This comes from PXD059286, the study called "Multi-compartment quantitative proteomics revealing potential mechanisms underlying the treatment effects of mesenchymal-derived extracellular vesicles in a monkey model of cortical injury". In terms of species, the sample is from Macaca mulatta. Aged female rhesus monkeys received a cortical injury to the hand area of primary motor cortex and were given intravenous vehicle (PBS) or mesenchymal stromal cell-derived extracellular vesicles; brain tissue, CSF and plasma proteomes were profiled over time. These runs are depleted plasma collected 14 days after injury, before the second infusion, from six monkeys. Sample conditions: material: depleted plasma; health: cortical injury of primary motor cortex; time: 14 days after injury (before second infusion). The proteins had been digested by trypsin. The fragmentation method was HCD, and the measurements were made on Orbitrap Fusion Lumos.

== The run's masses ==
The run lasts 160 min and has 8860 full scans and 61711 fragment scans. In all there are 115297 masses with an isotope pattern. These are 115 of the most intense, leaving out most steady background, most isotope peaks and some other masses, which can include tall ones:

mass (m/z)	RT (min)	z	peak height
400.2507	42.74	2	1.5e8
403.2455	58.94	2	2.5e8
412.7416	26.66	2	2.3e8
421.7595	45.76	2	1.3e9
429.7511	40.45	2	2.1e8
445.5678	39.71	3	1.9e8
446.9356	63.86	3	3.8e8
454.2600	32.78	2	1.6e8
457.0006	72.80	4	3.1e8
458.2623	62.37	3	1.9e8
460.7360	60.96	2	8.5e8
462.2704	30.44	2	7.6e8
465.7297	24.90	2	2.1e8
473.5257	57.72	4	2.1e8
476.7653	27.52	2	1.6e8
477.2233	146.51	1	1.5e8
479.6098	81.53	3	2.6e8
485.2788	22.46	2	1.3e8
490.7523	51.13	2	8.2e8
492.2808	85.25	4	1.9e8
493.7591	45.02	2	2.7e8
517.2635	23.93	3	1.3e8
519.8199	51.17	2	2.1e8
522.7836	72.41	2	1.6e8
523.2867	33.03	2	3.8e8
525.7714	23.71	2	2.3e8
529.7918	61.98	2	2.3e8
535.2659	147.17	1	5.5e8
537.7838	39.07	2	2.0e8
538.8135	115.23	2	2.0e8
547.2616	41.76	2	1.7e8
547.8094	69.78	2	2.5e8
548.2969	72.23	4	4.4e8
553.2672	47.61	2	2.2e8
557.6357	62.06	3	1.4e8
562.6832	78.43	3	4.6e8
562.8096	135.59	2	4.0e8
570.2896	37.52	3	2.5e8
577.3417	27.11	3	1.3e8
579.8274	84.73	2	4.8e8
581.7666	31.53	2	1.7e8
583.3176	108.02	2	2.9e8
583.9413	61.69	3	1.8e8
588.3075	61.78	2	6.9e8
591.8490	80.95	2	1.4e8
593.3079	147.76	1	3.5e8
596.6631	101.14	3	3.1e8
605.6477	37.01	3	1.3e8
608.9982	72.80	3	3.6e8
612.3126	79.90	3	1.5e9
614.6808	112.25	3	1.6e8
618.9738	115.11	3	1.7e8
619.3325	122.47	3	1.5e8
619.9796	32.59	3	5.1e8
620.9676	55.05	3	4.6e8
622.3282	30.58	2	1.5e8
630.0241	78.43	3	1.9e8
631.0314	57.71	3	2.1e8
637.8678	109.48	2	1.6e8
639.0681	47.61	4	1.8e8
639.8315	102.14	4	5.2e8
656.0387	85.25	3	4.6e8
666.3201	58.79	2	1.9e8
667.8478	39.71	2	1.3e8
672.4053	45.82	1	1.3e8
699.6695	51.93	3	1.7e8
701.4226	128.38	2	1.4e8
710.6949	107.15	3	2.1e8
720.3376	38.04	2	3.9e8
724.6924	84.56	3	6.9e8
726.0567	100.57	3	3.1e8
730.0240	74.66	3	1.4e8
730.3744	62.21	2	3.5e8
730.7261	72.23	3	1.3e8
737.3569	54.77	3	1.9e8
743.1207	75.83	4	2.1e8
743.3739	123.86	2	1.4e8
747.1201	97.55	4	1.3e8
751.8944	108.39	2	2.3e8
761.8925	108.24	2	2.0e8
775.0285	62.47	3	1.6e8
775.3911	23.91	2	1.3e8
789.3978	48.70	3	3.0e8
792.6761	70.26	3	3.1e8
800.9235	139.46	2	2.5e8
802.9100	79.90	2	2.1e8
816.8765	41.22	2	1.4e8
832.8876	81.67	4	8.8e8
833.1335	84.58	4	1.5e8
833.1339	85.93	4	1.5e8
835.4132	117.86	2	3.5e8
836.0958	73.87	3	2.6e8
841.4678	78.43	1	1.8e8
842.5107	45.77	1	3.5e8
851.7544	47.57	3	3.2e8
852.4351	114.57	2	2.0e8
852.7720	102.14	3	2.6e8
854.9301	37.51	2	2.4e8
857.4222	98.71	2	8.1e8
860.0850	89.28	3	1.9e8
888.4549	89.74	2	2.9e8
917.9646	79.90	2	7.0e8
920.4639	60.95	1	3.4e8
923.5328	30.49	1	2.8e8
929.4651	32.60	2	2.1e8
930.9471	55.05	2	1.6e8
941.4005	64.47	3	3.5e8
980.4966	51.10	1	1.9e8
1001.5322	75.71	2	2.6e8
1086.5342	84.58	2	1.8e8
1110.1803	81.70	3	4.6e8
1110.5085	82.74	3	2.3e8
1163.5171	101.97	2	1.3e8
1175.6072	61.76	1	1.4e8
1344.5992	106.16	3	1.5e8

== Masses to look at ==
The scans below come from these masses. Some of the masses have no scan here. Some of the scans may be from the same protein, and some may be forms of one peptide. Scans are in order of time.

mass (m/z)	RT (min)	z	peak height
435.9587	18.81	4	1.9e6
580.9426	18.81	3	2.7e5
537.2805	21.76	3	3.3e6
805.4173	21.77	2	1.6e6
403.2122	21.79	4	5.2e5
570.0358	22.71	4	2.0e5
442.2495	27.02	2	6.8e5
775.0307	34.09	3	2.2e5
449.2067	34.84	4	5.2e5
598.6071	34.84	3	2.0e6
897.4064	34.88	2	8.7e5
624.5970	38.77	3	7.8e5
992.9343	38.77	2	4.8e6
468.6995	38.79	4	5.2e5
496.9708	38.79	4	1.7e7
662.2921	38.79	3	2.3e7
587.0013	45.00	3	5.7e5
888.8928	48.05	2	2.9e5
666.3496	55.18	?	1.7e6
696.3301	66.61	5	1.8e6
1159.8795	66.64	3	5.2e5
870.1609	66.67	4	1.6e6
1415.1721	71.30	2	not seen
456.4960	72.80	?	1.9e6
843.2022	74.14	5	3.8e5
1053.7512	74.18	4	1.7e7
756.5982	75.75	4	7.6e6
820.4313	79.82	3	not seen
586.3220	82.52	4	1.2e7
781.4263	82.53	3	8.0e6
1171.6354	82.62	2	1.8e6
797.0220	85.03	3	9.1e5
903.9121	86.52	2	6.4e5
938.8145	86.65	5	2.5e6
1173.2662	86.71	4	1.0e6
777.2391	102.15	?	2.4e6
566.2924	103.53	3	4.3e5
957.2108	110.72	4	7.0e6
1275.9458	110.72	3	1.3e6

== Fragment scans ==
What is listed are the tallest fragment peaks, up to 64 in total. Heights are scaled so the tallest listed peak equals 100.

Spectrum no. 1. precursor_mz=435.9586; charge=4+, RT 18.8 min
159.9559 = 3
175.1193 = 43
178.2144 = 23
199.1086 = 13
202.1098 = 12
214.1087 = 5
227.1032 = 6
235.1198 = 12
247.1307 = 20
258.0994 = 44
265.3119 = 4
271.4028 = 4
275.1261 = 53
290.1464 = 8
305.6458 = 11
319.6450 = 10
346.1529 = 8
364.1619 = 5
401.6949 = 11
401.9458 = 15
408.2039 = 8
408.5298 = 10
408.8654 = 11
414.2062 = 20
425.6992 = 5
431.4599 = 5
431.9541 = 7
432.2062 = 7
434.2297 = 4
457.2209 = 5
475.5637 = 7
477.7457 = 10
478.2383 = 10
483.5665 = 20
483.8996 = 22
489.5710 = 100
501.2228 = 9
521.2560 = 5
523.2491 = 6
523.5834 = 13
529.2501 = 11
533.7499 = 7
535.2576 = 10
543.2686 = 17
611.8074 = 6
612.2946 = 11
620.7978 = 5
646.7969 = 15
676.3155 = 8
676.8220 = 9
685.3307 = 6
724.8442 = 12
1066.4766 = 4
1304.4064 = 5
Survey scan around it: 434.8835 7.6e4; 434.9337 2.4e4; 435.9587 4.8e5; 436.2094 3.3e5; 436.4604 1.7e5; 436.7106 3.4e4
Shortlist: {"HHPEHMSGRPREDR": 0.99}
Source protein: Fibronectin (FN1, G7N8U7)
Ion assignments: 175.1193 -> y(1); 290.1464 -> y(2); 620.7978 -> y(10)^2+; 414.2062 -> y(10)^3+; 685.3307 -> y(11)^2+; 457.2209 -> y(11)^3+; 489.5710 -> y(12)^3+; 535.2576 -> y(13)^3+; 401.6949 -> y(13)^4+; 275.1261 -> b(2); 501.2228 -> b(4); 319.6450 -> b(5)^2+; 434.2297 -> y(7)-18^2+; 477.7457 -> y(8)-18^2+; 478.2383 -> y(8)-17^2+; 543.2686 -> y(9)-18^2+; 612.2946 -> y(10)-17^2+; 676.3155 -> y(11)-18^2+; 724.8442 -> y(12)-18^2+; 247.1307 -> a(2); 431.4599 -> parent-18^4+; 199.1086 -> internal-PE-28; 227.1032 -> internal-PE; 235.1198 -> internal-HP; 346.1529 -> internal-HPE-18; 364.1619 -> internal-HPE; 432.2062 -> internal-MSGR; 401.9458 -> y(13)^4+ 13C; 676.8220 -> y(11)-18^2+ 13C

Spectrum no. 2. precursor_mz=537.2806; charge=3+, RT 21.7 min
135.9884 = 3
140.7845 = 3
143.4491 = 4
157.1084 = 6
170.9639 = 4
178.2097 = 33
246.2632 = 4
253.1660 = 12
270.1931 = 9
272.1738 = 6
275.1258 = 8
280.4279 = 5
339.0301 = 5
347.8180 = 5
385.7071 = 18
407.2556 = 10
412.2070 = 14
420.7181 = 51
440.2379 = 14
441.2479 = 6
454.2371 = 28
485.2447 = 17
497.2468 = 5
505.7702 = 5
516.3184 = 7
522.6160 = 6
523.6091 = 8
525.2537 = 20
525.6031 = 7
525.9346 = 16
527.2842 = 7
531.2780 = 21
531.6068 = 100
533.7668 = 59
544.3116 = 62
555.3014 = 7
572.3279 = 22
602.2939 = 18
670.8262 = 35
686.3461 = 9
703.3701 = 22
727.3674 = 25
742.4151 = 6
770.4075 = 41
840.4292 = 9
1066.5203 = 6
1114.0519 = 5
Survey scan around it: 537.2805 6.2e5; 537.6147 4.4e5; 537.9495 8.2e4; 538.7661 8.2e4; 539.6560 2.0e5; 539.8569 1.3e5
Shortlist: {"IRHHPEHMSGRPR": 0.99}
Source protein: Fibronectin (FN1, G7N8U7)
Ion assignments: 272.1738 -> y(2); 572.3279 -> y(5); 703.3701 -> y(6); 840.4292 -> y(7); 420.7181 -> y(7)^2+; 485.2447 -> y(8)^2+; 1066.5203 -> y(9); 533.7668 -> y(9)^2+; 602.2939 -> y(10)^2+; 670.8262 -> y(11)^2+; 270.1931 -> b(2); 407.2556 -> b(3); 544.3116 -> b(4); 770.4075 -> b(6); 385.7071 -> b(6)^2+; 454.2371 -> b(7)^2+; 157.1084 -> y(1)-18; 555.3014 -> y(5)-17; 686.3461 -> y(6)-17; 412.2070 -> y(7)-17^2+; 525.2537 -> y(9)-17^2+; 253.1660 -> b(2)-17; 527.2842 -> b(4)-17; 516.3184 -> a(4); 742.4151 -> a(6); 531.2780 -> parent-18^3+; 531.6068 -> parent-17^3+; 275.1258 -> internal-HH

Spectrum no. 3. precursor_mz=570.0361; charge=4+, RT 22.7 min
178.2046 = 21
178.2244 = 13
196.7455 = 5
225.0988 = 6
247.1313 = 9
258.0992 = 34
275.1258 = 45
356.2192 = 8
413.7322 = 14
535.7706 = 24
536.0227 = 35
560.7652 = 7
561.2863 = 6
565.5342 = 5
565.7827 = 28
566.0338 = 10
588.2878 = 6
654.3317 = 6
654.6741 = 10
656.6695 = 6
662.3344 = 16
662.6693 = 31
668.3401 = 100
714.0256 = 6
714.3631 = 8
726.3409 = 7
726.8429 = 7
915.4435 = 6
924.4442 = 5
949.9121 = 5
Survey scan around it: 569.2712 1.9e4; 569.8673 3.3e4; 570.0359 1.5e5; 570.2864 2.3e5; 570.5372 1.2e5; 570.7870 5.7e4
Relative to scan 1, the neutral mass is about 536.31 Da heavier. The peaks in common include scan 1's b(2). Shifted by that mass, divided by the ion's charge: that scan's y(12)^3+ to 668.3401 (y(17)^3+ here), y(13)^3+ to 714.0256 (y(18)^3+ here), y(13)^4+ to 535.7706 (y(18)^4+ here).
Shortlist: {"HHPEHMSGRPREDRVPPSR": 0.60, "none of these": 0.40}
Source protein: Fibronectin (FN1, G7N8U7), if the peptide is right
Ion assignments: 356.2192 -> y(6)^2+; 413.7322 -> y(7)^2+; 668.3401 -> y(17)^3+; 714.0256 -> y(18)^3+; 535.7706 -> y(18)^4+; 275.1258 -> b(2); 726.3409 -> b(12)^2+; 247.1313 -> a(2); 565.5342 -> parent-18^4+; 565.7827 -> parent-17^4+; 654.3317 -> internal-PREDR; 536.0227 -> y(18)^4+ 13C; 566.0338 -> parent-17^4+ 13C; 714.3631 -> y(18)^3+ 13C; 726.8429 -> b(12)^2+ 13C

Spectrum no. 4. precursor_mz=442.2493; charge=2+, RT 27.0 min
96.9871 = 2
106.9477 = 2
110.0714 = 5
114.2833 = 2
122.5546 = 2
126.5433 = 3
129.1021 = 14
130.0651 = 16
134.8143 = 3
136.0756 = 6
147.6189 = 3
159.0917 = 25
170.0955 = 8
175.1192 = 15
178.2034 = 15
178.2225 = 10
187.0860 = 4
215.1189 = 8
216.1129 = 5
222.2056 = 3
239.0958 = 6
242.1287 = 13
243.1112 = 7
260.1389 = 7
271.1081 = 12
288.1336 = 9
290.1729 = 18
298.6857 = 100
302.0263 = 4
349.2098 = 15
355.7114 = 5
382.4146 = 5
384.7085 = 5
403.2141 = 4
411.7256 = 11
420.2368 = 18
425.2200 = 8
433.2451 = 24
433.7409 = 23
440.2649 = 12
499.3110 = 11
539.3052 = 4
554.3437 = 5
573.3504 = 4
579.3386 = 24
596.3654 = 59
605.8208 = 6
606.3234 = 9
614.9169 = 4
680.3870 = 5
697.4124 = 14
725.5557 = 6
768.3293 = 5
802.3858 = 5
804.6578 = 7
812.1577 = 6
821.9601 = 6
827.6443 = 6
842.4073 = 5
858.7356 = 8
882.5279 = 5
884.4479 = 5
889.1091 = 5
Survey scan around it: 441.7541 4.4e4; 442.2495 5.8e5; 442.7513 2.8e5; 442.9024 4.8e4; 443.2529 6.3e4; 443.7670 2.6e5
Shortlist: {"WTPPRAR": 0.98}
Source protein: Fibronectin (FN1, G7N8U7)
Ion assignments: 175.1192 -> y(1); 499.3110 -> y(4); 596.3654 -> y(5); 298.6857 -> y(5)^2+; 697.4124 -> y(6); 349.2098 -> y(6)^2+; 288.1336 -> b(2); 579.3386 -> y(5)-17; 290.1729 -> y(5)-17^2+; 680.3870 -> y(6)-17; 260.1389 -> a(2); 433.2451 -> parent-18^2+; 433.7409 -> parent-17^2+; 159.0917 -> imm W

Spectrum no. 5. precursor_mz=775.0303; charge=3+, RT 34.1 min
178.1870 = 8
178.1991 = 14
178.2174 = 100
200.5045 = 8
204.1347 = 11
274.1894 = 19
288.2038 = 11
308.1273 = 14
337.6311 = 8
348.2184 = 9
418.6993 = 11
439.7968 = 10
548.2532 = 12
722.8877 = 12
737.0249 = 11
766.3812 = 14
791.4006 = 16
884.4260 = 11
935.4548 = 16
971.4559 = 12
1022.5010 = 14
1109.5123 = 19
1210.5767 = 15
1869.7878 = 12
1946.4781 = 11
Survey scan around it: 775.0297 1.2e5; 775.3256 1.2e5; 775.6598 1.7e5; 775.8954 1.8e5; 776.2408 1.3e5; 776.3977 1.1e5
Shortlist: {"C(+57.02)ERHTTVQTTSSGSGPFTDVR": 0.90}
Source protein: Fibronectin (FN1, G7N8U7)
Ion assignments: 274.1894 -> y(2); 791.4006 -> y(7); 935.4548 -> y(9); 1022.5010 -> y(10); 1109.5123 -> y(11); 1210.5767 -> y(12); 548.2532 -> b(9)-18^2+

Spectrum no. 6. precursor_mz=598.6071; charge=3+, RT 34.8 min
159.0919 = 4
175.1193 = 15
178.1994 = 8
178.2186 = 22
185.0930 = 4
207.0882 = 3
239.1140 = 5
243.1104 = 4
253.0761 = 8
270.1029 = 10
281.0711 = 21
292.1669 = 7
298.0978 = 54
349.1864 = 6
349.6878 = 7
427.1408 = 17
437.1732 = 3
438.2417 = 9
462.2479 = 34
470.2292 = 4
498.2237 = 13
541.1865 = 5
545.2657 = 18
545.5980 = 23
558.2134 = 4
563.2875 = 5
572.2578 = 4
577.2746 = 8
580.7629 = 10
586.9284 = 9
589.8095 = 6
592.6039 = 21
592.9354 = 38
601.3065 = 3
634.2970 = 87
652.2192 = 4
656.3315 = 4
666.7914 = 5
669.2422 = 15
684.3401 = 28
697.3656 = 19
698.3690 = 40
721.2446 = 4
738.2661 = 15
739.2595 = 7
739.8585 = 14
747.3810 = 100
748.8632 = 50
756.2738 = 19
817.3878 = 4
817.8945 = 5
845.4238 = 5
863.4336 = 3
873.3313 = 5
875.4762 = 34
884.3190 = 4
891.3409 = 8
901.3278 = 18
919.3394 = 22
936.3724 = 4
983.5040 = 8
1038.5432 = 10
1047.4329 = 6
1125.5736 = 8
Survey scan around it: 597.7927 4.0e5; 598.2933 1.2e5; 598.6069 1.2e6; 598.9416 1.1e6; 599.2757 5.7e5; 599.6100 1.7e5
Shortlist: {"C(+57.02)HEGGQSYKIGDTWR": 0.99}
Source protein: Fibronectin (FN1, G7N8U7)
Ion assignments: 175.1193 -> y(1); 462.2479 -> y(3); 577.2746 -> y(4); 634.2970 -> y(5); 747.3810 -> y(6); 875.4762 -> y(7); 438.2417 -> y(7)^2+; 1038.5432 -> y(8); 1125.5736 -> y(9); 563.2875 -> y(9)^2+; 684.3401 -> y(12)^2+; 748.8632 -> y(13)^2+; 817.3878 -> y(14)^2+; 545.2657 -> y(14)^3+; 298.0978 -> b(2); 427.1408 -> b(3); 541.1865 -> b(5); 669.2422 -> b(6); 756.2738 -> b(7); 919.3394 -> b(8); 1047.4329 -> b(9); 580.7629 -> b(10)^2+; 666.7914 -> b(12)^2+; 739.8585 -> y(13)-18^2+; 652.2192 -> b(6)-17; 738.2661 -> b(7)-18; 901.3278 -> b(8)-18; 270.1029 -> a(2); 891.3409 -> a(8); 592.6039 -> parent-18^3+; 592.9354 -> parent-17^3+; 243.1104 -> internal-GGQ; 292.1669 -> internal-YK; 159.0919 -> imm W; 545.5980 -> y(14)^3+ 13C; 817.8945 -> y(14)^2+ 13C

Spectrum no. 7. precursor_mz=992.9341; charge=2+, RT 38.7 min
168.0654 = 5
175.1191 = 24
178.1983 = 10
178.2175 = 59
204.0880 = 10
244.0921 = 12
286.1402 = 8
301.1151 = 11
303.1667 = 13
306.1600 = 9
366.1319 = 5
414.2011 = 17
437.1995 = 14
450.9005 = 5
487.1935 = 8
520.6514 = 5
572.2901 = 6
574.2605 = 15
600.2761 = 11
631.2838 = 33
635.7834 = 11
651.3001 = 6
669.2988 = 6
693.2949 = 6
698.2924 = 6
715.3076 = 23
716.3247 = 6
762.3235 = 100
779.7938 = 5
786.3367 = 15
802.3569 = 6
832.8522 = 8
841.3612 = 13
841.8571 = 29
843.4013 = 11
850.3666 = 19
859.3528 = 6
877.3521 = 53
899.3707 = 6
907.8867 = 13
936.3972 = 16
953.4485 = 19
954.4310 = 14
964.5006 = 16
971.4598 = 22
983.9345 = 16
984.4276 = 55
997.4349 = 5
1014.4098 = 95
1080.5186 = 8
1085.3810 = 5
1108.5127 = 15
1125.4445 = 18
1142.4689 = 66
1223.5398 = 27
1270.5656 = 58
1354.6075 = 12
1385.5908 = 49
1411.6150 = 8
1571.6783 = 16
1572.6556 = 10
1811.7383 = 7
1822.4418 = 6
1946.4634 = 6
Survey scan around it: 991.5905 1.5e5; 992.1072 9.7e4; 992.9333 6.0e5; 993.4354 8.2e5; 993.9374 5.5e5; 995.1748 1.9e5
Shortlist: {"IGDQWDKQHDMGHMMR": 0.99}
Source protein: Fibronectin (FN1, G7N8U7)
Ion assignments: 175.1191 -> y(1); 306.1600 -> y(2); 437.1995 -> y(3); 574.2605 -> y(4); 631.2838 -> y(5); 762.3235 -> y(6); 877.3521 -> y(7); 1014.4098 -> y(8); 1142.4689 -> y(9); 1270.5656 -> y(10); 635.7834 -> y(10)^2+; 1385.5908 -> y(11); 693.2949 -> y(11)^2+; 1571.6783 -> y(12); 786.3367 -> y(12)^2+; 850.3666 -> y(13)^2+; 907.8867 -> y(14)^2+; 936.3972 -> y(15)^2+; 286.1402 -> b(3); 414.2011 -> b(4); 600.2761 -> b(5); 715.3076 -> b(6); 843.4013 -> b(7); 971.4598 -> b(8); 1108.5127 -> b(9); 1223.5398 -> b(10); 1354.6075 -> b(11); 1411.6150 -> b(12); 859.3528 -> y(7)-18; 1125.4445 -> y(9)-17; 841.3612 -> y(13)-18^2+; 841.8571 -> y(13)-17^2+; 899.3707 -> y(14)-17^2+; 953.4485 -> b(8)-18; 954.4310 -> b(8)-17; 1080.5186 -> a(9); 983.9345 -> parent-18^2+; 984.4276 -> parent-17^2+; 244.0921 -> internal-DQ; 301.1151 -> internal-GDQ; 487.1935 -> internal-GDQW

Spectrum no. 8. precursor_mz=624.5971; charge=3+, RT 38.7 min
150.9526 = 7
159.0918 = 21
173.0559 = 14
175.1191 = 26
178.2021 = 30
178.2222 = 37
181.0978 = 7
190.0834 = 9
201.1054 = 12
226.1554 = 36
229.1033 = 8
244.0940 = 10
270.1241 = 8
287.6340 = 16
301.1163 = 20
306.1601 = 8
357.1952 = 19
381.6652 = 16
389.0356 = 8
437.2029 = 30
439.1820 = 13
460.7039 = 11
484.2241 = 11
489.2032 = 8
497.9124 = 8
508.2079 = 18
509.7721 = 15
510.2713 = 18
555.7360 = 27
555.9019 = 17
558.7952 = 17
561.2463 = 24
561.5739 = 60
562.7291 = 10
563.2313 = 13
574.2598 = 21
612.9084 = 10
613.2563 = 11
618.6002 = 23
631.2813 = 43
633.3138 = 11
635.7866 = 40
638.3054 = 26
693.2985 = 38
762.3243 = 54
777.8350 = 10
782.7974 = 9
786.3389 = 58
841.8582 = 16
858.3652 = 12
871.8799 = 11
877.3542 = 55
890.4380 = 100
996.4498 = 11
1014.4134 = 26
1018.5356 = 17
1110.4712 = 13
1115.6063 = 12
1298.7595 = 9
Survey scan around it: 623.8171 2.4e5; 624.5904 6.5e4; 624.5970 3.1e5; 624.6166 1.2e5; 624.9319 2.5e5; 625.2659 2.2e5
Against scan 7, this peptide measures about 113.08 Da lighter. The two peak together, so the shorter may have broken off the longer in the ion source. The peaks in common include that scan's y(4), y(5), y(6), y(7), y(8), y(10)^2+, y(11)^2+ and y(12)^2+. Shifted by that mass: scan 7's b(3) to 173.0559 (b(2) here), b(4) to 301.1163 (b(3) here), b(10) to 1110.4712 (b(9) here).
Shortlist: {"GDQWDKQHDMGHMMR": 0.99}
Source protein: Fibronectin (FN1, G7N8U7)
Ion assignments: 175.1191 -> y(1); 306.1601 -> y(2); 437.2029 -> y(3); 574.2598 -> y(4); 287.6340 -> y(4)^2+; 631.2813 -> y(5); 762.3243 -> y(6); 381.6652 -> y(6)^2+; 877.3542 -> y(7); 439.1820 -> y(7)^2+; 1014.4134 -> y(8); 635.7866 -> y(10)^2+; 693.2985 -> y(11)^2+; 786.3389 -> y(12)^2+; 173.0559 -> b(2); 301.1163 -> b(3); 1110.4712 -> b(9); 555.7360 -> b(9)^2+; 562.7291 -> y(9)-18^2+; 563.2313 -> y(9)-17^2+; 841.8582 -> y(13)-17^2+; 618.6002 -> parent-18^3+; 244.0940 -> internal-DQ; 159.0918 -> imm W

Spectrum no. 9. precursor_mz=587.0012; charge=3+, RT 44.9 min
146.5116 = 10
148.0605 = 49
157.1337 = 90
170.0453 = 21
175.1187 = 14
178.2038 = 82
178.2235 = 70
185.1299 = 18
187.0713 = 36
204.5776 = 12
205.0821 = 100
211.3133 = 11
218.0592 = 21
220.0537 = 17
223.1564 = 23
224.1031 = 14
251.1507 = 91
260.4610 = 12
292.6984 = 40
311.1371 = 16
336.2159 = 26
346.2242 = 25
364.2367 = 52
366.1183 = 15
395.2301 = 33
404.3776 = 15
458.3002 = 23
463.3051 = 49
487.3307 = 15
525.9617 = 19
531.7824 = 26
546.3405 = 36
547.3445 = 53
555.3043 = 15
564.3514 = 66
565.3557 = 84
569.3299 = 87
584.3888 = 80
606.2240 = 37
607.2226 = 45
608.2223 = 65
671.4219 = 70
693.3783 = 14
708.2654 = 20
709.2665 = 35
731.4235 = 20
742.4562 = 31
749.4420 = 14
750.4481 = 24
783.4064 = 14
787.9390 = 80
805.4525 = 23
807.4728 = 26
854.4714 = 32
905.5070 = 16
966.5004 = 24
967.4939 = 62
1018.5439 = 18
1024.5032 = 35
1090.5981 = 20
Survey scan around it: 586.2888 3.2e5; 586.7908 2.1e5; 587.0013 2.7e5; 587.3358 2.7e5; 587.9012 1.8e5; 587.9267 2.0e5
Shortlist: {"AINEKLGQYASPLAKR": 0.75, "none of these": 0.25}
Ion assignments: 175.1187 -> y(1); 487.3307 -> y(4); 584.3888 -> y(5); 292.6984 -> y(5)^2+; 671.4219 -> y(6); 336.2159 -> y(6)^2+; 742.4562 -> y(7); 905.5070 -> y(8); 1090.5981 -> y(10); 787.9390 -> y(14)^2+; 185.1299 -> b(2); 854.4714 -> b(8); 693.3783 -> b(13)^2+; 157.1337 -> a(2)

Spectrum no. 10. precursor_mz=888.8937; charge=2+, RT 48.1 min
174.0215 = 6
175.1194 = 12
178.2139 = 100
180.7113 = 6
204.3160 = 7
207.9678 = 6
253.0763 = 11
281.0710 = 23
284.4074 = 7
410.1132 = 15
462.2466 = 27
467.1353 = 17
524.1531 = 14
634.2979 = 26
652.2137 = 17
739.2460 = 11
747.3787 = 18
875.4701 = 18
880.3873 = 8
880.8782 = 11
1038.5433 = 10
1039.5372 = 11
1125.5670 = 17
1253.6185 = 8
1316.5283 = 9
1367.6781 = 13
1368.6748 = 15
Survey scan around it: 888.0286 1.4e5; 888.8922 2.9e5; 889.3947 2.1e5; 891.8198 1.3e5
Against scan 6, the neutral mass is about 17.03 Da lighter. Recurring here: scan 6's y(1), y(3), y(5), y(6), y(7), y(8) and y(9). Moved by the same mass: that scan's b(2) to 281.0710, b(3) to 410.1132, b(5) to 524.1531, b(6) to 652.2137, b(7) to 739.2460.
Shortlist: {"C(+39.99)HEGGQSYKIGDTWR": 0.75, "none of these": 0.25}
Source protein: Fibronectin (FN1, G7N8U7), if the peptide is right
Ion assignments: 175.1194 -> y(1); 462.2466 -> y(3); 634.2979 -> y(5); 747.3787 -> y(6); 875.4701 -> y(7); 1038.5433 -> y(8); 1125.5670 -> y(9); 1253.6185 -> y(10); 1367.6781 -> y(12); 281.0710 -> b(2); 410.1132 -> b(3); 467.1353 -> b(4); 524.1531 -> b(5); 652.2137 -> b(6); 739.2460 -> b(7); 253.0763 -> a(2); 880.3873 -> parent-17^2+; 1368.6748 -> y(12) 13C

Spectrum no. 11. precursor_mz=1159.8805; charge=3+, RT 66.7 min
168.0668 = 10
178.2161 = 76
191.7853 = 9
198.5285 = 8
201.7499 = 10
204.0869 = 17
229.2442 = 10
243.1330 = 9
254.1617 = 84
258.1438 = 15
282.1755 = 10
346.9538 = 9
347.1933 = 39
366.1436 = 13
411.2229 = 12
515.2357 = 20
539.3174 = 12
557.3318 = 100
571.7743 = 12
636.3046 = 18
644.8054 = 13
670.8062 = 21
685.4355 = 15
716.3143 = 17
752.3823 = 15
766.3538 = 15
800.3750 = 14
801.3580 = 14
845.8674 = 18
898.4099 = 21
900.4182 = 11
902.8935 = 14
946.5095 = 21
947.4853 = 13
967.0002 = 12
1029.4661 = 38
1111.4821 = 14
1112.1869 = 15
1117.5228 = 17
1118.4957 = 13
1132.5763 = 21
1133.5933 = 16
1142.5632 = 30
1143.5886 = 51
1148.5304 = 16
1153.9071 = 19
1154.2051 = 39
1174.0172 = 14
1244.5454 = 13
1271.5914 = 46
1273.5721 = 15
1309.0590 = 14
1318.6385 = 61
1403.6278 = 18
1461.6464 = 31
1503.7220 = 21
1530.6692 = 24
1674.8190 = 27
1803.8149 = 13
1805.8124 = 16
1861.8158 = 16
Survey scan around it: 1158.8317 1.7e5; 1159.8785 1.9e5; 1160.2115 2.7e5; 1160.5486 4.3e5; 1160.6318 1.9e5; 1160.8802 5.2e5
Shortlist: {"RPHETGGYMLEC(+57.02)VC(+57.02)LGNGKGEWTC(+57.02)KPIAEK": 0.99}
Source protein: Fibronectin (FN1, G7N8U7)
Ion assignments: 347.1933 -> y(3); 557.3318 -> y(5); 685.4355 -> y(6); 946.5095 -> y(8); 1132.5763 -> y(9); 1318.6385 -> y(11); 752.3823 -> y(13)^2+; 1674.8190 -> y(15); 254.1617 -> b(2); 898.4099 -> b(8); 1029.4661 -> b(9); 515.2357 -> b(9)^2+; 1142.5632 -> b(10); 571.7743 -> b(10)^2+; 1271.5914 -> b(11); 636.3046 -> b(11)^2+; 716.3143 -> b(12)^2+; 1530.6692 -> b(13); 845.8674 -> b(14)^2+; 1803.8149 -> b(15); 258.1438 -> y(2)-18; 539.3174 -> y(5)-18; 1154.2051 -> parent-17^3+; 243.1330 -> internal-LE; 411.2229 -> internal-PIAE

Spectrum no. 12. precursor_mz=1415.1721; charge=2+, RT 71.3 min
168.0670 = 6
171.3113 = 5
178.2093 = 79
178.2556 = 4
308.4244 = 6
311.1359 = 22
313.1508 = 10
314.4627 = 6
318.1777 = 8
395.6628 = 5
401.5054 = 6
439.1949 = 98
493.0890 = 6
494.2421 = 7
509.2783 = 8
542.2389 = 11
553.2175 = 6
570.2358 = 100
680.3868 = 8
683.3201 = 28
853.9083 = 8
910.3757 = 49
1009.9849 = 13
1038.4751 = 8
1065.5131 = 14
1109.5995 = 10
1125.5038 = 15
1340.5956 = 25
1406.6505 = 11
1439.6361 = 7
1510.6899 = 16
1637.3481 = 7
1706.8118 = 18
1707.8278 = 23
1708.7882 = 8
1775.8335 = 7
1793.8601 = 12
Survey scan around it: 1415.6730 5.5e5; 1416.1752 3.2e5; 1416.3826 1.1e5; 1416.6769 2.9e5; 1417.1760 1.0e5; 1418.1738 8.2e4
Shortlist: {"(-17.03)-QAQQMIQPQSPVAVSQSKPGC(+57.02)YDNGK": 0.99}
Source protein: Fibronectin (FN1, G7N8U7)
Ion assignments: 318.1777 -> y(3); 910.3757 -> y(8); 1038.4751 -> y(9); 1125.5038 -> y(10); 1340.5956 -> y(12); 1510.6899 -> y(14); 1706.8118 -> y(16); 853.9083 -> y(16)^2+; 1793.8601 -> y(17); 1009.9849 -> y(19)^2+; 311.1359 -> b(3); 439.1949 -> b(4); 570.2358 -> b(5); 683.3201 -> b(6); 1775.8335 -> y(17)-18; 542.2389 -> a(5); 1406.6505 -> parent-17^2+; 313.1508 -> internal-PQS; 1707.8278 -> y(16) 13C

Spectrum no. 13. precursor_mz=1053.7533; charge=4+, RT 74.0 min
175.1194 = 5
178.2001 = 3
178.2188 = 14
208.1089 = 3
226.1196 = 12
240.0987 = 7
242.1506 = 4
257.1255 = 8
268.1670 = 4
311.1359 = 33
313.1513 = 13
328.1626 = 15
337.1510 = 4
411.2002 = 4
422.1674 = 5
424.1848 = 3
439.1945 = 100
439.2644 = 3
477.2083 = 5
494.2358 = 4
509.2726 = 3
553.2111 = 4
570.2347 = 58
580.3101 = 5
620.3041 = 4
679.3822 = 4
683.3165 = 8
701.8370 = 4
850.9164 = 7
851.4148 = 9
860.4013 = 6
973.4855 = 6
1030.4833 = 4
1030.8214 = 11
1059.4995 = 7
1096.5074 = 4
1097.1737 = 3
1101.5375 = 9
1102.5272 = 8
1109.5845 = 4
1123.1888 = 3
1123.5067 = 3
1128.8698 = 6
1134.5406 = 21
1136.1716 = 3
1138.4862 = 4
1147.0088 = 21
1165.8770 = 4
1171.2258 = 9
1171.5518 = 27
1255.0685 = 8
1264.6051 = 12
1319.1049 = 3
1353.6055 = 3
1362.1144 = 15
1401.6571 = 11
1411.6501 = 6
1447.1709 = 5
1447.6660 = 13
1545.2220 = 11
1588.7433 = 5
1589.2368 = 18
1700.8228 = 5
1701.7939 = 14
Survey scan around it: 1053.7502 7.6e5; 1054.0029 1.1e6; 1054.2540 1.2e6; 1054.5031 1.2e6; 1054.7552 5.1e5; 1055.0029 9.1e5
Relative to scan 12, the neutral mass is about 1382.65 Da heavier. The peaks in common include scan 12's b(3), b(4), b(5) and b(6). Moved by the same mass, divided by the ion's charge: scan 12's y(3) to 1700.8228 (y(13) here), y(16)^2+ to 1545.2220 (y(26)^2+ here).
Shortlist: {"(-17.03)-QAQQMIQPQSPVAVSQSKPGC(+57.02)YDNGKHYQINQQWER": 0.99}
Source protein: Fibronectin (FN1, G7N8U7)
Ion assignments: 175.1194 -> y(1); 860.4013 -> y(6); 973.4855 -> y(7); 1101.5375 -> y(8); 1264.6051 -> y(9); 1401.6571 -> y(10); 1700.8228 -> y(13); 850.9164 -> y(13)^2+; 1147.0088 -> y(18)^2+; 1362.1144 -> y(22)^2+; 1411.6501 -> y(23)^2+; 1447.1709 -> y(24)^2+; 1545.2220 -> y(26)^2+; 1030.4833 -> y(26)^3+; 1588.7433 -> y(27)^2+; 1059.4995 -> y(27)^3+; 1134.5406 -> y(29)^3+; 311.1359 -> b(3); 439.1945 -> b(4); 570.2347 -> b(5); 683.3165 -> b(6); 1123.5067 -> b(10); 1138.4862 -> y(18)-17^2+; 1353.6055 -> y(22)-17^2+; 422.1674 -> b(4)-17; 553.2111 -> b(5)-17; 411.2002 -> a(4); 226.1196 -> internal-QP; 242.1506 -> internal-IQ; 257.1255 -> internal-QQ; 268.1670 -> internal-PVA; 313.1513 -> internal-PQS; 328.1626 -> internal-AQQ; 509.2726 -> internal-PQSPV; 580.3101 -> internal-PQSPVA; 851.4148 -> y(13)^2+ 13C; 1030.8214 -> y(26)^3+ 13C; 1447.6660 -> y(24)^2+ 13C

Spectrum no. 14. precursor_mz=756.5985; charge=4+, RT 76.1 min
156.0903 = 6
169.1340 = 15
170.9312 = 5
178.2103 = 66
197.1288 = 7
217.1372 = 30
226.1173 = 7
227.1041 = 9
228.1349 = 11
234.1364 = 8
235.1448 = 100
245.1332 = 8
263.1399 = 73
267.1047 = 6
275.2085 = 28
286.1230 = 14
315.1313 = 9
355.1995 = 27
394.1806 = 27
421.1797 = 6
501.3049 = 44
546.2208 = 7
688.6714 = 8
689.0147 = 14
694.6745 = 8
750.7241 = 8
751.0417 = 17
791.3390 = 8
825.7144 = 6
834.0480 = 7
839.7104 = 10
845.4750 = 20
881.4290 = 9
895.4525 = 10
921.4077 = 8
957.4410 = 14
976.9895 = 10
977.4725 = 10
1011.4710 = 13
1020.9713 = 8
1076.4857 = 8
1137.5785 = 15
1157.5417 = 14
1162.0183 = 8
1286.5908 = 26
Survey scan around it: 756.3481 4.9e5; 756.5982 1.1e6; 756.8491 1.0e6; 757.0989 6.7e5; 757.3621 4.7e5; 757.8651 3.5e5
Shortlist: unassigned

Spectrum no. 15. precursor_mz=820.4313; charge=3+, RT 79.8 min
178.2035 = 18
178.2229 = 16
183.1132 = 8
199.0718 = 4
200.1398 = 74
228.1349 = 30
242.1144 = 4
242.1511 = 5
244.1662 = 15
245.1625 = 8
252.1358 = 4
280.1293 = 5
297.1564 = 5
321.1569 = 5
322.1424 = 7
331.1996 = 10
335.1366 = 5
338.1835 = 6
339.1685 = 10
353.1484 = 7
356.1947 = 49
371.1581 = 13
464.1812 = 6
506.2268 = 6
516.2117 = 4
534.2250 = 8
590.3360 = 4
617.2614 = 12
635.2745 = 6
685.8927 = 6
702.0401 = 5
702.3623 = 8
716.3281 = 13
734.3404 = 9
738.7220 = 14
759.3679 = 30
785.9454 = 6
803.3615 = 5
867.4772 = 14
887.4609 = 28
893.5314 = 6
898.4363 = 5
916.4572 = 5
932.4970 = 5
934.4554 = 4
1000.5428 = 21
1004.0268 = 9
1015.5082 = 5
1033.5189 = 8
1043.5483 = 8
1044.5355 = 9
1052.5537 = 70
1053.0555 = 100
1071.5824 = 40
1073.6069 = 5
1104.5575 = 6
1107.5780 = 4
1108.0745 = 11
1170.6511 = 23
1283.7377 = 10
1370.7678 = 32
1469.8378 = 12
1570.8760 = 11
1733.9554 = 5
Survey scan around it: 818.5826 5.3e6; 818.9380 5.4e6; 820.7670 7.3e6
Shortlist: {"NLQPGSEYTVSLVAIKGNQESPK": 0.99}
Source protein: Fibronectin (FN1, G7N8U7)
Ion assignments: 244.1662 -> y(2); 331.1996 -> y(3); 759.3679 -> y(7); 887.4609 -> y(8); 1000.5428 -> y(9); 1071.5824 -> y(10); 1170.6511 -> y(11); 1283.7377 -> y(12); 1370.7678 -> y(13); 685.8927 -> y(13)^2+; 1469.8378 -> y(14); 1570.8760 -> y(15); 785.9454 -> y(15)^2+; 1733.9554 -> y(16); 867.4772 -> y(16)^2+; 1004.0268 -> y(19)^2+; 1052.5537 -> y(20)^2+; 702.0401 -> y(20)^3+; 228.1349 -> b(2); 356.1947 -> b(3); 1043.5483 -> y(20)-18^2+; 1107.5780 -> y(21)-18^2+; 1108.0745 -> y(21)-17^2+; 338.1835 -> b(3)-18; 339.1685 -> b(3)-17; 200.1398 -> a(2); 242.1144 -> internal-PGS; 242.1511 -> internal-LQ; 371.1581 -> internal-PGSE; 534.2250 -> internal-PGSEY; 1053.0555 -> y(20)^2+ 13C

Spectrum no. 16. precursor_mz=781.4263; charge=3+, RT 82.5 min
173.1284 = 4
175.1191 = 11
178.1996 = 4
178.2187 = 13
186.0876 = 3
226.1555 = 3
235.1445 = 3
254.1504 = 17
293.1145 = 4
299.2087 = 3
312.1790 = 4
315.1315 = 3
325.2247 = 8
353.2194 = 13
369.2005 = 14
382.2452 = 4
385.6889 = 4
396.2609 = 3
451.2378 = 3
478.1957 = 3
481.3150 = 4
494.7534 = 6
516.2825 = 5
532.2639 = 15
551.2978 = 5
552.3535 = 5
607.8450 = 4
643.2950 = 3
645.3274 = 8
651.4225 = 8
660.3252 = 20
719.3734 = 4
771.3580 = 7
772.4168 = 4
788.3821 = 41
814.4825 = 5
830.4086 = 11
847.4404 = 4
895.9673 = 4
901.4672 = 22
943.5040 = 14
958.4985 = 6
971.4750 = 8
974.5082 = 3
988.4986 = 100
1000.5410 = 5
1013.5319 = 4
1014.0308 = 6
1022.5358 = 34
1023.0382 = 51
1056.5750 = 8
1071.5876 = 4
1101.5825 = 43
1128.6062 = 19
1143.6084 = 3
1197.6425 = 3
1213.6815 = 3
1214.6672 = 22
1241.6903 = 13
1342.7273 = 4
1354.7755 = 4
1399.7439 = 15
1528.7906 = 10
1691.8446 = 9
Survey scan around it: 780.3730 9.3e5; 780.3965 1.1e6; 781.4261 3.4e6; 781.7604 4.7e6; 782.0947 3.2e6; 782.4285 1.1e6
Shortlist: {"GLKPGVVYEGQLISIQQYGHR": 0.99}
Source protein: Fibronectin (FN1, G7N8U7)
Ion assignments: 175.1191 -> y(1); 312.1790 -> y(2); 369.2005 -> y(3); 532.2639 -> y(4); 660.3252 -> y(5); 788.3821 -> y(6); 901.4672 -> y(7); 451.2378 -> y(7)^2+; 988.4986 -> y(8); 494.7534 -> y(8)^2+; 1101.5825 -> y(9); 551.2978 -> y(9)^2+; 1214.6672 -> y(10); 1342.7273 -> y(11); 1399.7439 -> y(12); 1528.7906 -> y(13); 1691.8446 -> y(14); 895.9673 -> y(15)^2+; 1022.5358 -> y(18)^2+; 299.2087 -> b(3); 396.2609 -> b(4); 552.3535 -> b(6); 651.4225 -> b(7); 814.4825 -> b(8); 1000.5410 -> b(10); 1128.6062 -> b(11); 1241.6903 -> b(12); 1354.7755 -> b(13); 643.2950 -> y(5)-17; 771.3580 -> y(6)-17; 971.4750 -> y(8)-17; 1197.6425 -> y(10)-17; 1013.5319 -> y(18)-18^2+; 1014.0308 -> y(18)-17^2+; 186.0876 -> internal-GQ; 226.1555 -> internal-KP; 254.1504 -> internal-PGV; 293.1145 -> internal-YE; 315.1315 -> internal-EGQ; 353.2194 -> internal-PGVV; 382.2452 -> internal-KPGV; 478.1957 -> internal-YEGQ; 516.2825 -> internal-PGVVY; 645.3274 -> internal-PGVVYE; 1023.0382 -> y(18)^2+ 13C

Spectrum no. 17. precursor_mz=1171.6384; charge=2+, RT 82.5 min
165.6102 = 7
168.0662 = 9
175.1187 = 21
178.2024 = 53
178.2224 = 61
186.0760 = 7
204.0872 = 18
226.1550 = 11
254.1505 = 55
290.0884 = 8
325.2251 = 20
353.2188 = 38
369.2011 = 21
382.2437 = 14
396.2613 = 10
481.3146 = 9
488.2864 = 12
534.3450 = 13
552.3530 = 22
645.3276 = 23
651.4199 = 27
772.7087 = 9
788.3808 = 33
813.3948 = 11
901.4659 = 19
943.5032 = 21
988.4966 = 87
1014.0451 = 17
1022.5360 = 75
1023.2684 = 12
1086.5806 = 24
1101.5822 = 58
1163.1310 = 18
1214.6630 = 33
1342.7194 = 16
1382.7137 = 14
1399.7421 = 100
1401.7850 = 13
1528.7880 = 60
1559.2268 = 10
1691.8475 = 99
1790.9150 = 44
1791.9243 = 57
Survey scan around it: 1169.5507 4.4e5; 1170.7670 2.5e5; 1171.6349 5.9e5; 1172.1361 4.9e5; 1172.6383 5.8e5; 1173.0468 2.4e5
Same neutral mass as scan 16, at another charge and at about the same time. Shared peaks include that scan's y(8), y(9), y(10), y(11), y(12), y(13), y(14) and y(18)^2+.
Shortlist: {"GLKPGVVYEGQLISIQQYGHR": 0.99}
Source protein: Fibronectin (FN1, G7N8U7)
Ion assignments: 175.1187 -> y(1); 369.2011 -> y(3); 788.3808 -> y(6); 901.4659 -> y(7); 988.4966 -> y(8); 1101.5822 -> y(9); 1214.6630 -> y(10); 1342.7194 -> y(11); 1399.7421 -> y(12); 1528.7880 -> y(13); 1691.8475 -> y(14); 1790.9150 -> y(15); 1022.5360 -> y(18)^2+; 1086.5806 -> y(19)^2+; 396.2613 -> b(4); 552.3530 -> b(6); 651.4199 -> b(7); 1382.7137 -> y(12)-17; 534.3450 -> b(6)-18; 1163.1310 -> parent-17^2+; 226.1550 -> internal-KP; 254.1505 -> internal-PGV; 353.2188 -> internal-PGVV; 382.2437 -> internal-KPGV; 645.3276 -> internal-PGVVYE; 1791.9243 -> y(15) 13C

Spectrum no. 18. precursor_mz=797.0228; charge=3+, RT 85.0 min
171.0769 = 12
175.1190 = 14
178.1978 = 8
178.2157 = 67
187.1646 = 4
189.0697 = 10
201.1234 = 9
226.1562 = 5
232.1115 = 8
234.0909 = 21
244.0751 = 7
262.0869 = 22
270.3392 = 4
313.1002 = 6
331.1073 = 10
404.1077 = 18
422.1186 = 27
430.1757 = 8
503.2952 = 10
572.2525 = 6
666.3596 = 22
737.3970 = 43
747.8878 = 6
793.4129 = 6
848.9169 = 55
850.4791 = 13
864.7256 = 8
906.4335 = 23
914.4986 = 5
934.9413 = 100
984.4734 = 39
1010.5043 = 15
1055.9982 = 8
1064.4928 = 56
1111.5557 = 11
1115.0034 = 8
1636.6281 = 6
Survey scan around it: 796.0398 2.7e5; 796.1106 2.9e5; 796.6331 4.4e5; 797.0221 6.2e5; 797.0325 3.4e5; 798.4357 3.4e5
Shortlist: {"C(+57.02)TC(+57.02)VGN(+0.98)GRGEWTC(+57.02)IAYSQLR": 0.99}
Source protein: Fibronectin (FN1, G7N8U7)
Ion assignments: 175.1190 -> y(1); 503.2952 -> y(4); 666.3596 -> y(5); 737.3970 -> y(6); 850.4791 -> y(7); 1010.5043 -> y(8); 1111.5557 -> y(9); 848.9169 -> y(14)^2+; 906.4335 -> y(15)^2+; 934.9413 -> y(16)^2+; 984.4734 -> y(17)^2+; 1064.4928 -> y(18)^2+; 1115.0034 -> y(19)^2+; 262.0869 -> b(2); 422.1186 -> b(3); 244.0751 -> b(2)-18; 404.1077 -> b(3)-18; 234.0909 -> a(2)

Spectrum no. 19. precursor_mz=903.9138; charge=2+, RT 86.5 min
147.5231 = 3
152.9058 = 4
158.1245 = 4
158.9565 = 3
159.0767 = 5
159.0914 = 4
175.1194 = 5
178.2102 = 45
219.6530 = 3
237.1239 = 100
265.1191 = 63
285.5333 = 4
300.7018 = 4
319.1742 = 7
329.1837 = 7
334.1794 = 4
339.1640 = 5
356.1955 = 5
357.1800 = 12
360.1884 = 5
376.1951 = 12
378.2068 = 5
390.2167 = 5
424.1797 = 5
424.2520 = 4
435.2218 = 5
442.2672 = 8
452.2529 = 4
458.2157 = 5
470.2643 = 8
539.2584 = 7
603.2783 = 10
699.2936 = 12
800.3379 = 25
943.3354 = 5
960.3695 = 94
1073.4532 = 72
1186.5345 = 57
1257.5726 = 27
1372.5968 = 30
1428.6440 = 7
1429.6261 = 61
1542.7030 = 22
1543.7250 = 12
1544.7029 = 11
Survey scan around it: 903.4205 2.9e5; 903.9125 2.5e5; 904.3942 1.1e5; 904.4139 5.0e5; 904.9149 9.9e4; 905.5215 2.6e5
Shortlist: {"TYLGN(+0.98)ALIC(+57.02)TC(+57.02)YGGSR": 0.99}
Source protein: Fibronectin (FN1, G7N8U7)
Ion assignments: 175.1194 -> y(1); 319.1742 -> y(3); 376.1951 -> y(4); 539.2584 -> y(5); 699.2936 -> y(6); 800.3379 -> y(7); 960.3695 -> y(8); 1073.4532 -> y(9); 1186.5345 -> y(10); 1257.5726 -> y(11); 1372.5968 -> y(12); 1429.6261 -> y(13); 1542.7030 -> y(14); 265.1191 -> b(2); 378.2068 -> b(3); 435.2218 -> b(4); 943.3354 -> y(8)-17; 360.1884 -> b(3)-18; 603.2783 -> b(6)-18; 237.1239 -> a(2); 334.1794 -> internal-YLG; 357.1800 -> internal-LGN(+0.98)A

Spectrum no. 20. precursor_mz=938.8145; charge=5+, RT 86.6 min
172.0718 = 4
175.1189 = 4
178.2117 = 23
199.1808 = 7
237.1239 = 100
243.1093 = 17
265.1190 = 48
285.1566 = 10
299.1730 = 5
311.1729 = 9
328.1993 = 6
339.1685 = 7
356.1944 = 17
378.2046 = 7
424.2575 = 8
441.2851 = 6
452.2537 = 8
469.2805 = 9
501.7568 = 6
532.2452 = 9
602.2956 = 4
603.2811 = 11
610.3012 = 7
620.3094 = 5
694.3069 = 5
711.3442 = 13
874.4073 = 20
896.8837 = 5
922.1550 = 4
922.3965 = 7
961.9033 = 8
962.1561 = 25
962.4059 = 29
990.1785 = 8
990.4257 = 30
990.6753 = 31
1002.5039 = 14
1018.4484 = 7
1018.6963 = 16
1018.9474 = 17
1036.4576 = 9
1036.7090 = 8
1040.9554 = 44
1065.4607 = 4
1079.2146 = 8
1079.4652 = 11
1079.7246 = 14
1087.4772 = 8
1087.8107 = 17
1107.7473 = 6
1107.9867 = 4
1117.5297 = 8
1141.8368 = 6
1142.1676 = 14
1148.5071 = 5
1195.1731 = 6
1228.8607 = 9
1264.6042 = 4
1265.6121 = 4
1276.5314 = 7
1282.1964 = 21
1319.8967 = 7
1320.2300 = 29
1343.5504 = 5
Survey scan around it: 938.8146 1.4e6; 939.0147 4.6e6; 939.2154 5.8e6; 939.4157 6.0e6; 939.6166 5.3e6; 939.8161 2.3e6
Against scan 19, the neutral mass is about 2883.22 Da heavier. The peaks in common include scan 19's b(2), b(3) and y(1).
Shortlist: {"TYLGNALIC(+57.02)TC(+57.02)YGGSRGFNC(+57.02)ESKPEAEETC(+57.02)FDKYTGNTYR": 0.90}
Source protein: Fibronectin (FN1, G7N8U7)
Ion assignments: 175.1189 -> y(1); 610.3012 -> y(5); 711.3442 -> y(6); 874.4073 -> y(7); 1002.5039 -> y(8); 501.7568 -> y(8)^2+; 1117.5297 -> y(9); 1264.6042 -> y(10); 1040.9554 -> y(17)^2+; 694.3069 -> y(17)^3+; 1148.5071 -> y(19)^2+; 1087.4772 -> y(28)^3+; 1141.8368 -> y(29)^3+; 1195.1731 -> y(30)^3+; 1228.8607 -> y(31)^3+; 1282.1964 -> y(32)^3+; 1319.8967 -> y(33)^3+; 265.1190 -> b(2); 378.2046 -> b(3); 620.3094 -> b(6); 532.2452 -> b(5)-17; 602.2956 -> b(6)-18; 603.2811 -> b(6)-17; 237.1239 -> a(2); 172.0718 -> internal-GN; 243.1093 -> internal-GNA; 285.1566 -> internal-LGN; 299.1730 -> internal-NAL; 356.1944 -> internal-LGNA; 1087.8107 -> y(28)^3+ 13C; 1142.1676 -> y(29)^3+ 13C; 1265.6121 -> y(10) 13C; 1320.2300 -> y(33)^3+ 13C

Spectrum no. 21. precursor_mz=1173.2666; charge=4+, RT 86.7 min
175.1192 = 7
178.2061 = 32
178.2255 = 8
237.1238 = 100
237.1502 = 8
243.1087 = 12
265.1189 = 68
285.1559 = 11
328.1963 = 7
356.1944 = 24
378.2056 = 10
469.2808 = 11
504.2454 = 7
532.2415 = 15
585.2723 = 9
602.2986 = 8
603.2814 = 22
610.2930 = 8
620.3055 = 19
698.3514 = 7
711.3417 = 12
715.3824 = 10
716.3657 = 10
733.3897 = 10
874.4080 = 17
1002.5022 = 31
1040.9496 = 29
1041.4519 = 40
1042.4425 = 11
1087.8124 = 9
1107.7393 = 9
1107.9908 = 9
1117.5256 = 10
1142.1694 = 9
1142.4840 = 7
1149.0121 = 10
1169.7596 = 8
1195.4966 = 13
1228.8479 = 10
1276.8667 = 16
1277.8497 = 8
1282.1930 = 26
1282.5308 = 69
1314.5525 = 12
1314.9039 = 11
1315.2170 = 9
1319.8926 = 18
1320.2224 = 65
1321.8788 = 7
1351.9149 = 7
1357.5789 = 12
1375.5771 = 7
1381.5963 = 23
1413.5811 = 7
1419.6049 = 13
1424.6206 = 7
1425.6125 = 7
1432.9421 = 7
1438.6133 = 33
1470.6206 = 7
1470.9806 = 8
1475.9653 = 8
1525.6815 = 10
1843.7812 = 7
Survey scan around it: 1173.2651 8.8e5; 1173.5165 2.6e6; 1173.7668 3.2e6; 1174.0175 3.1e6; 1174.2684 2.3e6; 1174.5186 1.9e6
Same neutral mass as scan 20, at another charge and at about the same time. Shared peaks include scan 20's y(6), y(7), y(8), y(9), y(17)^2+, y(31)^3+, y(32)^3+ and y(33)^3+.
Shortlist: {"TYLGNALIC(+57.02)TC(+57.02)YGGSRGFNC(+57.02)ESKPEAEETC(+57.02)FDKYTGNTYR": 0.90}
Source protein: Fibronectin (FN1, G7N8U7)
Ion assignments: 175.1192 -> y(1); 610.2930 -> y(5); 711.3417 -> y(6); 874.4080 -> y(7); 1002.5022 -> y(8); 1117.5256 -> y(9); 1424.6206 -> y(11); 1525.6815 -> y(12); 1040.9496 -> y(17)^2+; 1228.8479 -> y(31)^3+; 1282.1930 -> y(32)^3+; 1319.8926 -> y(33)^3+; 1357.5789 -> y(34)^3+; 1475.9653 -> y(38)^3+; 265.1189 -> b(2); 378.2056 -> b(3); 620.3055 -> b(6); 733.3897 -> b(7); 532.2415 -> b(5)-17; 602.2986 -> b(6)-18; 603.2814 -> b(6)-17; 715.3824 -> b(7)-18; 716.3657 -> b(7)-17; 1470.6206 -> b(13)-17; 237.1238 -> a(2); 243.1087 -> internal-GNA; 285.1559 -> internal-LGN; 356.1944 -> internal-LGNA; 1041.4519 -> y(17)^2+ 13C; 1282.5308 -> y(32)^3+ 13C; 1320.2224 -> y(33)^3+ 13C; 1425.6125 -> y(11) 13C

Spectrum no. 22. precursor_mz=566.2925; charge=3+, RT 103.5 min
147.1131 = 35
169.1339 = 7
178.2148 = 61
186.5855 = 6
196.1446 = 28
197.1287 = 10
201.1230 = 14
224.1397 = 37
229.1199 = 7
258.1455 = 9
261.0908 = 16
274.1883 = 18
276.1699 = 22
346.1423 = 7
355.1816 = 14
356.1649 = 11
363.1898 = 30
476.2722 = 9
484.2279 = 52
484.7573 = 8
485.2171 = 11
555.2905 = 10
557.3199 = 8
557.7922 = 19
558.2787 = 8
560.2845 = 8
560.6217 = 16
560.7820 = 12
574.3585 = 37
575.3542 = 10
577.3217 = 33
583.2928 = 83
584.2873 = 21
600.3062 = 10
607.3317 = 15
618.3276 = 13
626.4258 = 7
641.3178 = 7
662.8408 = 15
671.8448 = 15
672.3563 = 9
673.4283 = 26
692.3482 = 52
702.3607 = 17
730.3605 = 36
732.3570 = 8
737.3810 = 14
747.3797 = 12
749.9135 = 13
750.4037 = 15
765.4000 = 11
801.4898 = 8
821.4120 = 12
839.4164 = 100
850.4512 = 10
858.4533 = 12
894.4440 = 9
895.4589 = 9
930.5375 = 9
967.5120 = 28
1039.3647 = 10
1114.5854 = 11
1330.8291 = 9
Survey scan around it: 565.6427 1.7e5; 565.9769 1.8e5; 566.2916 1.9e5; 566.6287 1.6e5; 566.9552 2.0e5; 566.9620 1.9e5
Shortlist: unknown

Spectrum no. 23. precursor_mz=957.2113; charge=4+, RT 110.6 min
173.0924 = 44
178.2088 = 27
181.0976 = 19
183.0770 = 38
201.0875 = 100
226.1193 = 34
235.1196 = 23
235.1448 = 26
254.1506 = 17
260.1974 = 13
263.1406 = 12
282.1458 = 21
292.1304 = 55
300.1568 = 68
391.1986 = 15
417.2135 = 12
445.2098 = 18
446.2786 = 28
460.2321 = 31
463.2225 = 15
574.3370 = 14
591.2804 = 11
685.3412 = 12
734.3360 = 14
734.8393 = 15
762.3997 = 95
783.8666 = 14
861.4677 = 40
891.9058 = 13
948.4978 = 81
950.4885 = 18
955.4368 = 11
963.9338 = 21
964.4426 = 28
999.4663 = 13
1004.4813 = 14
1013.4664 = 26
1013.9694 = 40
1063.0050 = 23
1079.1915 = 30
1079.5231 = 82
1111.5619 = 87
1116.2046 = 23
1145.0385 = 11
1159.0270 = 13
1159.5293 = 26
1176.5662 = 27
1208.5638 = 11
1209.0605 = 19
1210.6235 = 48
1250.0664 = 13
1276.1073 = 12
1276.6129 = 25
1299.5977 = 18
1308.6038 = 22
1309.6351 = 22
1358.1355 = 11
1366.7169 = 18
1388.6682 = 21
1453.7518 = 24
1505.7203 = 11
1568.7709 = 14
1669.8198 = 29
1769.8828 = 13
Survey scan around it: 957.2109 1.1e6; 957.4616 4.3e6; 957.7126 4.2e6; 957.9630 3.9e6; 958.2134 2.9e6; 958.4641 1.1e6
Shortlist: {"EAVYQPQPHPQPAPYGHC(+57.02)VTDSGVVYSVGMQWLK": 0.99}
Source protein: Fibronectin (FN1, G7N8U7)
Ion assignments: 260.1974 -> y(2); 446.2786 -> y(3); 574.3370 -> y(4); 762.3997 -> y(6); 861.4677 -> y(7); 948.4978 -> y(8); 1111.5619 -> y(9); 1210.6235 -> y(10); 1366.7169 -> y(12); 1453.7518 -> y(13); 1568.7709 -> y(14); 1669.8198 -> y(15); 1276.1073 -> y(23)^2+; 1388.6682 -> y(25)^2+; 1505.7203 -> y(27)^2+; 1079.1915 -> y(29)^3+; 201.0875 -> b(2); 300.1568 -> b(3); 463.2225 -> b(4); 591.2804 -> b(5); 1308.6038 -> b(24)^2+; 1358.1355 -> b(25)^2+; 183.0770 -> b(2)-18; 282.1458 -> b(3)-18; 445.2098 -> b(4)-18; 1250.0664 -> b(23)-18^2+; 1299.5977 -> b(24)-18^2+; 173.0924 -> a(2); 226.1193 -> internal-QP; 235.1196 -> internal-PH; 235.1448 -> internal-VY-28; 263.1406 -> internal-VY; 292.1304 -> internal-YQ; 391.1986 -> internal-VYQ; 460.2321 -> internal-PQPH; 685.3412 -> internal-PQPHPQ; 1079.5231 -> y(29)^3+ 13C; 1276.6129 -> y(23)^2+ 13C

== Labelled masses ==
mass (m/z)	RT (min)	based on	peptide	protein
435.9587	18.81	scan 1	HHPEHMSGRPREDR	FN1
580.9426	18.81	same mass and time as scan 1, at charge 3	HHPEHMSGRPREDR	FN1
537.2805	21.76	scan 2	IRHHPEHMSGRPR	FN1
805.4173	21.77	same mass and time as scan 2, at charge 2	IRHHPEHMSGRPR	FN1
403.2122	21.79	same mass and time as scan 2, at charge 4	IRHHPEHMSGRPR	FN1
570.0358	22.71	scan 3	HHPEHMSGRPREDRVPPSR (uncertain)	FN1, if the peptide is right
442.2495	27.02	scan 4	WTPPRAR	FN1
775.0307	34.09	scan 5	C(+57.02)ERHTTVQTTSSGSGPFTDVR	FN1
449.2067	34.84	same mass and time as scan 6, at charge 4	C(+57.02)HEGGQSYKIGDTWR	FN1
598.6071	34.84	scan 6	C(+57.02)HEGGQSYKIGDTWR	FN1
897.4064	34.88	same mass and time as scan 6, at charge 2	C(+57.02)HEGGQSYKIGDTWR	FN1
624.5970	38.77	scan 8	GDQWDKQHDMGHMMR	FN1
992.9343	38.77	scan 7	IGDQWDKQHDMGHMMR	FN1
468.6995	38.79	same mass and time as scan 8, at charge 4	GDQWDKQHDMGHMMR	FN1
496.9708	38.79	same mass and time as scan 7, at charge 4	IGDQWDKQHDMGHMMR	FN1
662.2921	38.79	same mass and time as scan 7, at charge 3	IGDQWDKQHDMGHMMR	FN1
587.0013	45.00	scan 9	AINEKLGQYASPLAKR (uncertain)	-
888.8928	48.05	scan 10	C(+39.99)HEGGQSYKIGDTWR (uncertain)	FN1, if the peptide is right
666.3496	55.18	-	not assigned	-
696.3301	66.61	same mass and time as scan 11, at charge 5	RPHETGGYMLEC(+57.02)VC(+57.02)LGNGKGEWTC(+57.02)KPIAEK	FN1
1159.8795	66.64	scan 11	RPHETGGYMLEC(+57.02)VC(+57.02)LGNGKGEWTC(+57.02)KPIAEK	FN1
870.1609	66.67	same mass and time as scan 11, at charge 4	RPHETGGYMLEC(+57.02)VC(+57.02)LGNGKGEWTC(+57.02)KPIAEK	FN1
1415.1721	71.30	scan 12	(-17.03)-QAQQMIQPQSPVAVSQSKPGC(+57.02)YDNGK	FN1
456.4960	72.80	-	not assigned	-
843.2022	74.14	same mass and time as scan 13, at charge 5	(-17.03)-QAQQMIQPQSPVAVSQSKPGC(+57.02)YDNGKHYQINQQWER	FN1
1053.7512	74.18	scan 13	(-17.03)-QAQQMIQPQSPVAVSQSKPGC(+57.02)YDNGKHYQINQQWER	FN1
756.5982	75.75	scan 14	not assigned	-
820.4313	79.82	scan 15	NLQPGSEYTVSLVAIKGNQESPK	FN1
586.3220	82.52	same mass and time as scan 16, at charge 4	GLKPGVVYEGQLISIQQYGHR	FN1
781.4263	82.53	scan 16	GLKPGVVYEGQLISIQQYGHR	FN1
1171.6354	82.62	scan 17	GLKPGVVYEGQLISIQQYGHR	FN1
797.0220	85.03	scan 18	C(+57.02)TC(+57.02)VGN(+0.98)GRGEWTC(+57.02)IAYSQLR	FN1
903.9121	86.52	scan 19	TYLGN(+0.98)ALIC(+57.02)TC(+57.02)YGGSR	FN1
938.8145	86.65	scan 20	TYLGNALIC(+57.02)TC(+57.02)YGGSRGFNC(+57.02)ESKPEAEETC(+57.02)FDKYTGNTYR	FN1
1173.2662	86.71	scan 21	TYLGNALIC(+57.02)TC(+57.02)YGGSRGFNC(+57.02)ESKPEAEETC(+57.02)FDKYTGNTYR	FN1
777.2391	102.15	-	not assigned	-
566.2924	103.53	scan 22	not assigned	-
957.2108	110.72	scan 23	EAVYQPQPHPQPAPYGHC(+57.02)VTDSGVVYSVGMQWLK	FN1
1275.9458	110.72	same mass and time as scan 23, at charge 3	EAVYQPQPHPQPAPYGHC(+57.02)VTDSGVVYSVGMQWLK	FN1

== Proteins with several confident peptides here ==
- Scans 1, 2, 4, 5, 6, 7, 8, 11, 12, 13, 15, 16, 17, 18, 19, 20, 21 and 23: 16 peptides of Fibronectin (FN1, G7N8U7). These scans cover residues 32-107, 141-185, 270-324, 480-515, 670-690, 1017-1023, 1055-1077 and 1481-1496 of its 2477 residues. Scans 3 and 10 may belong here too.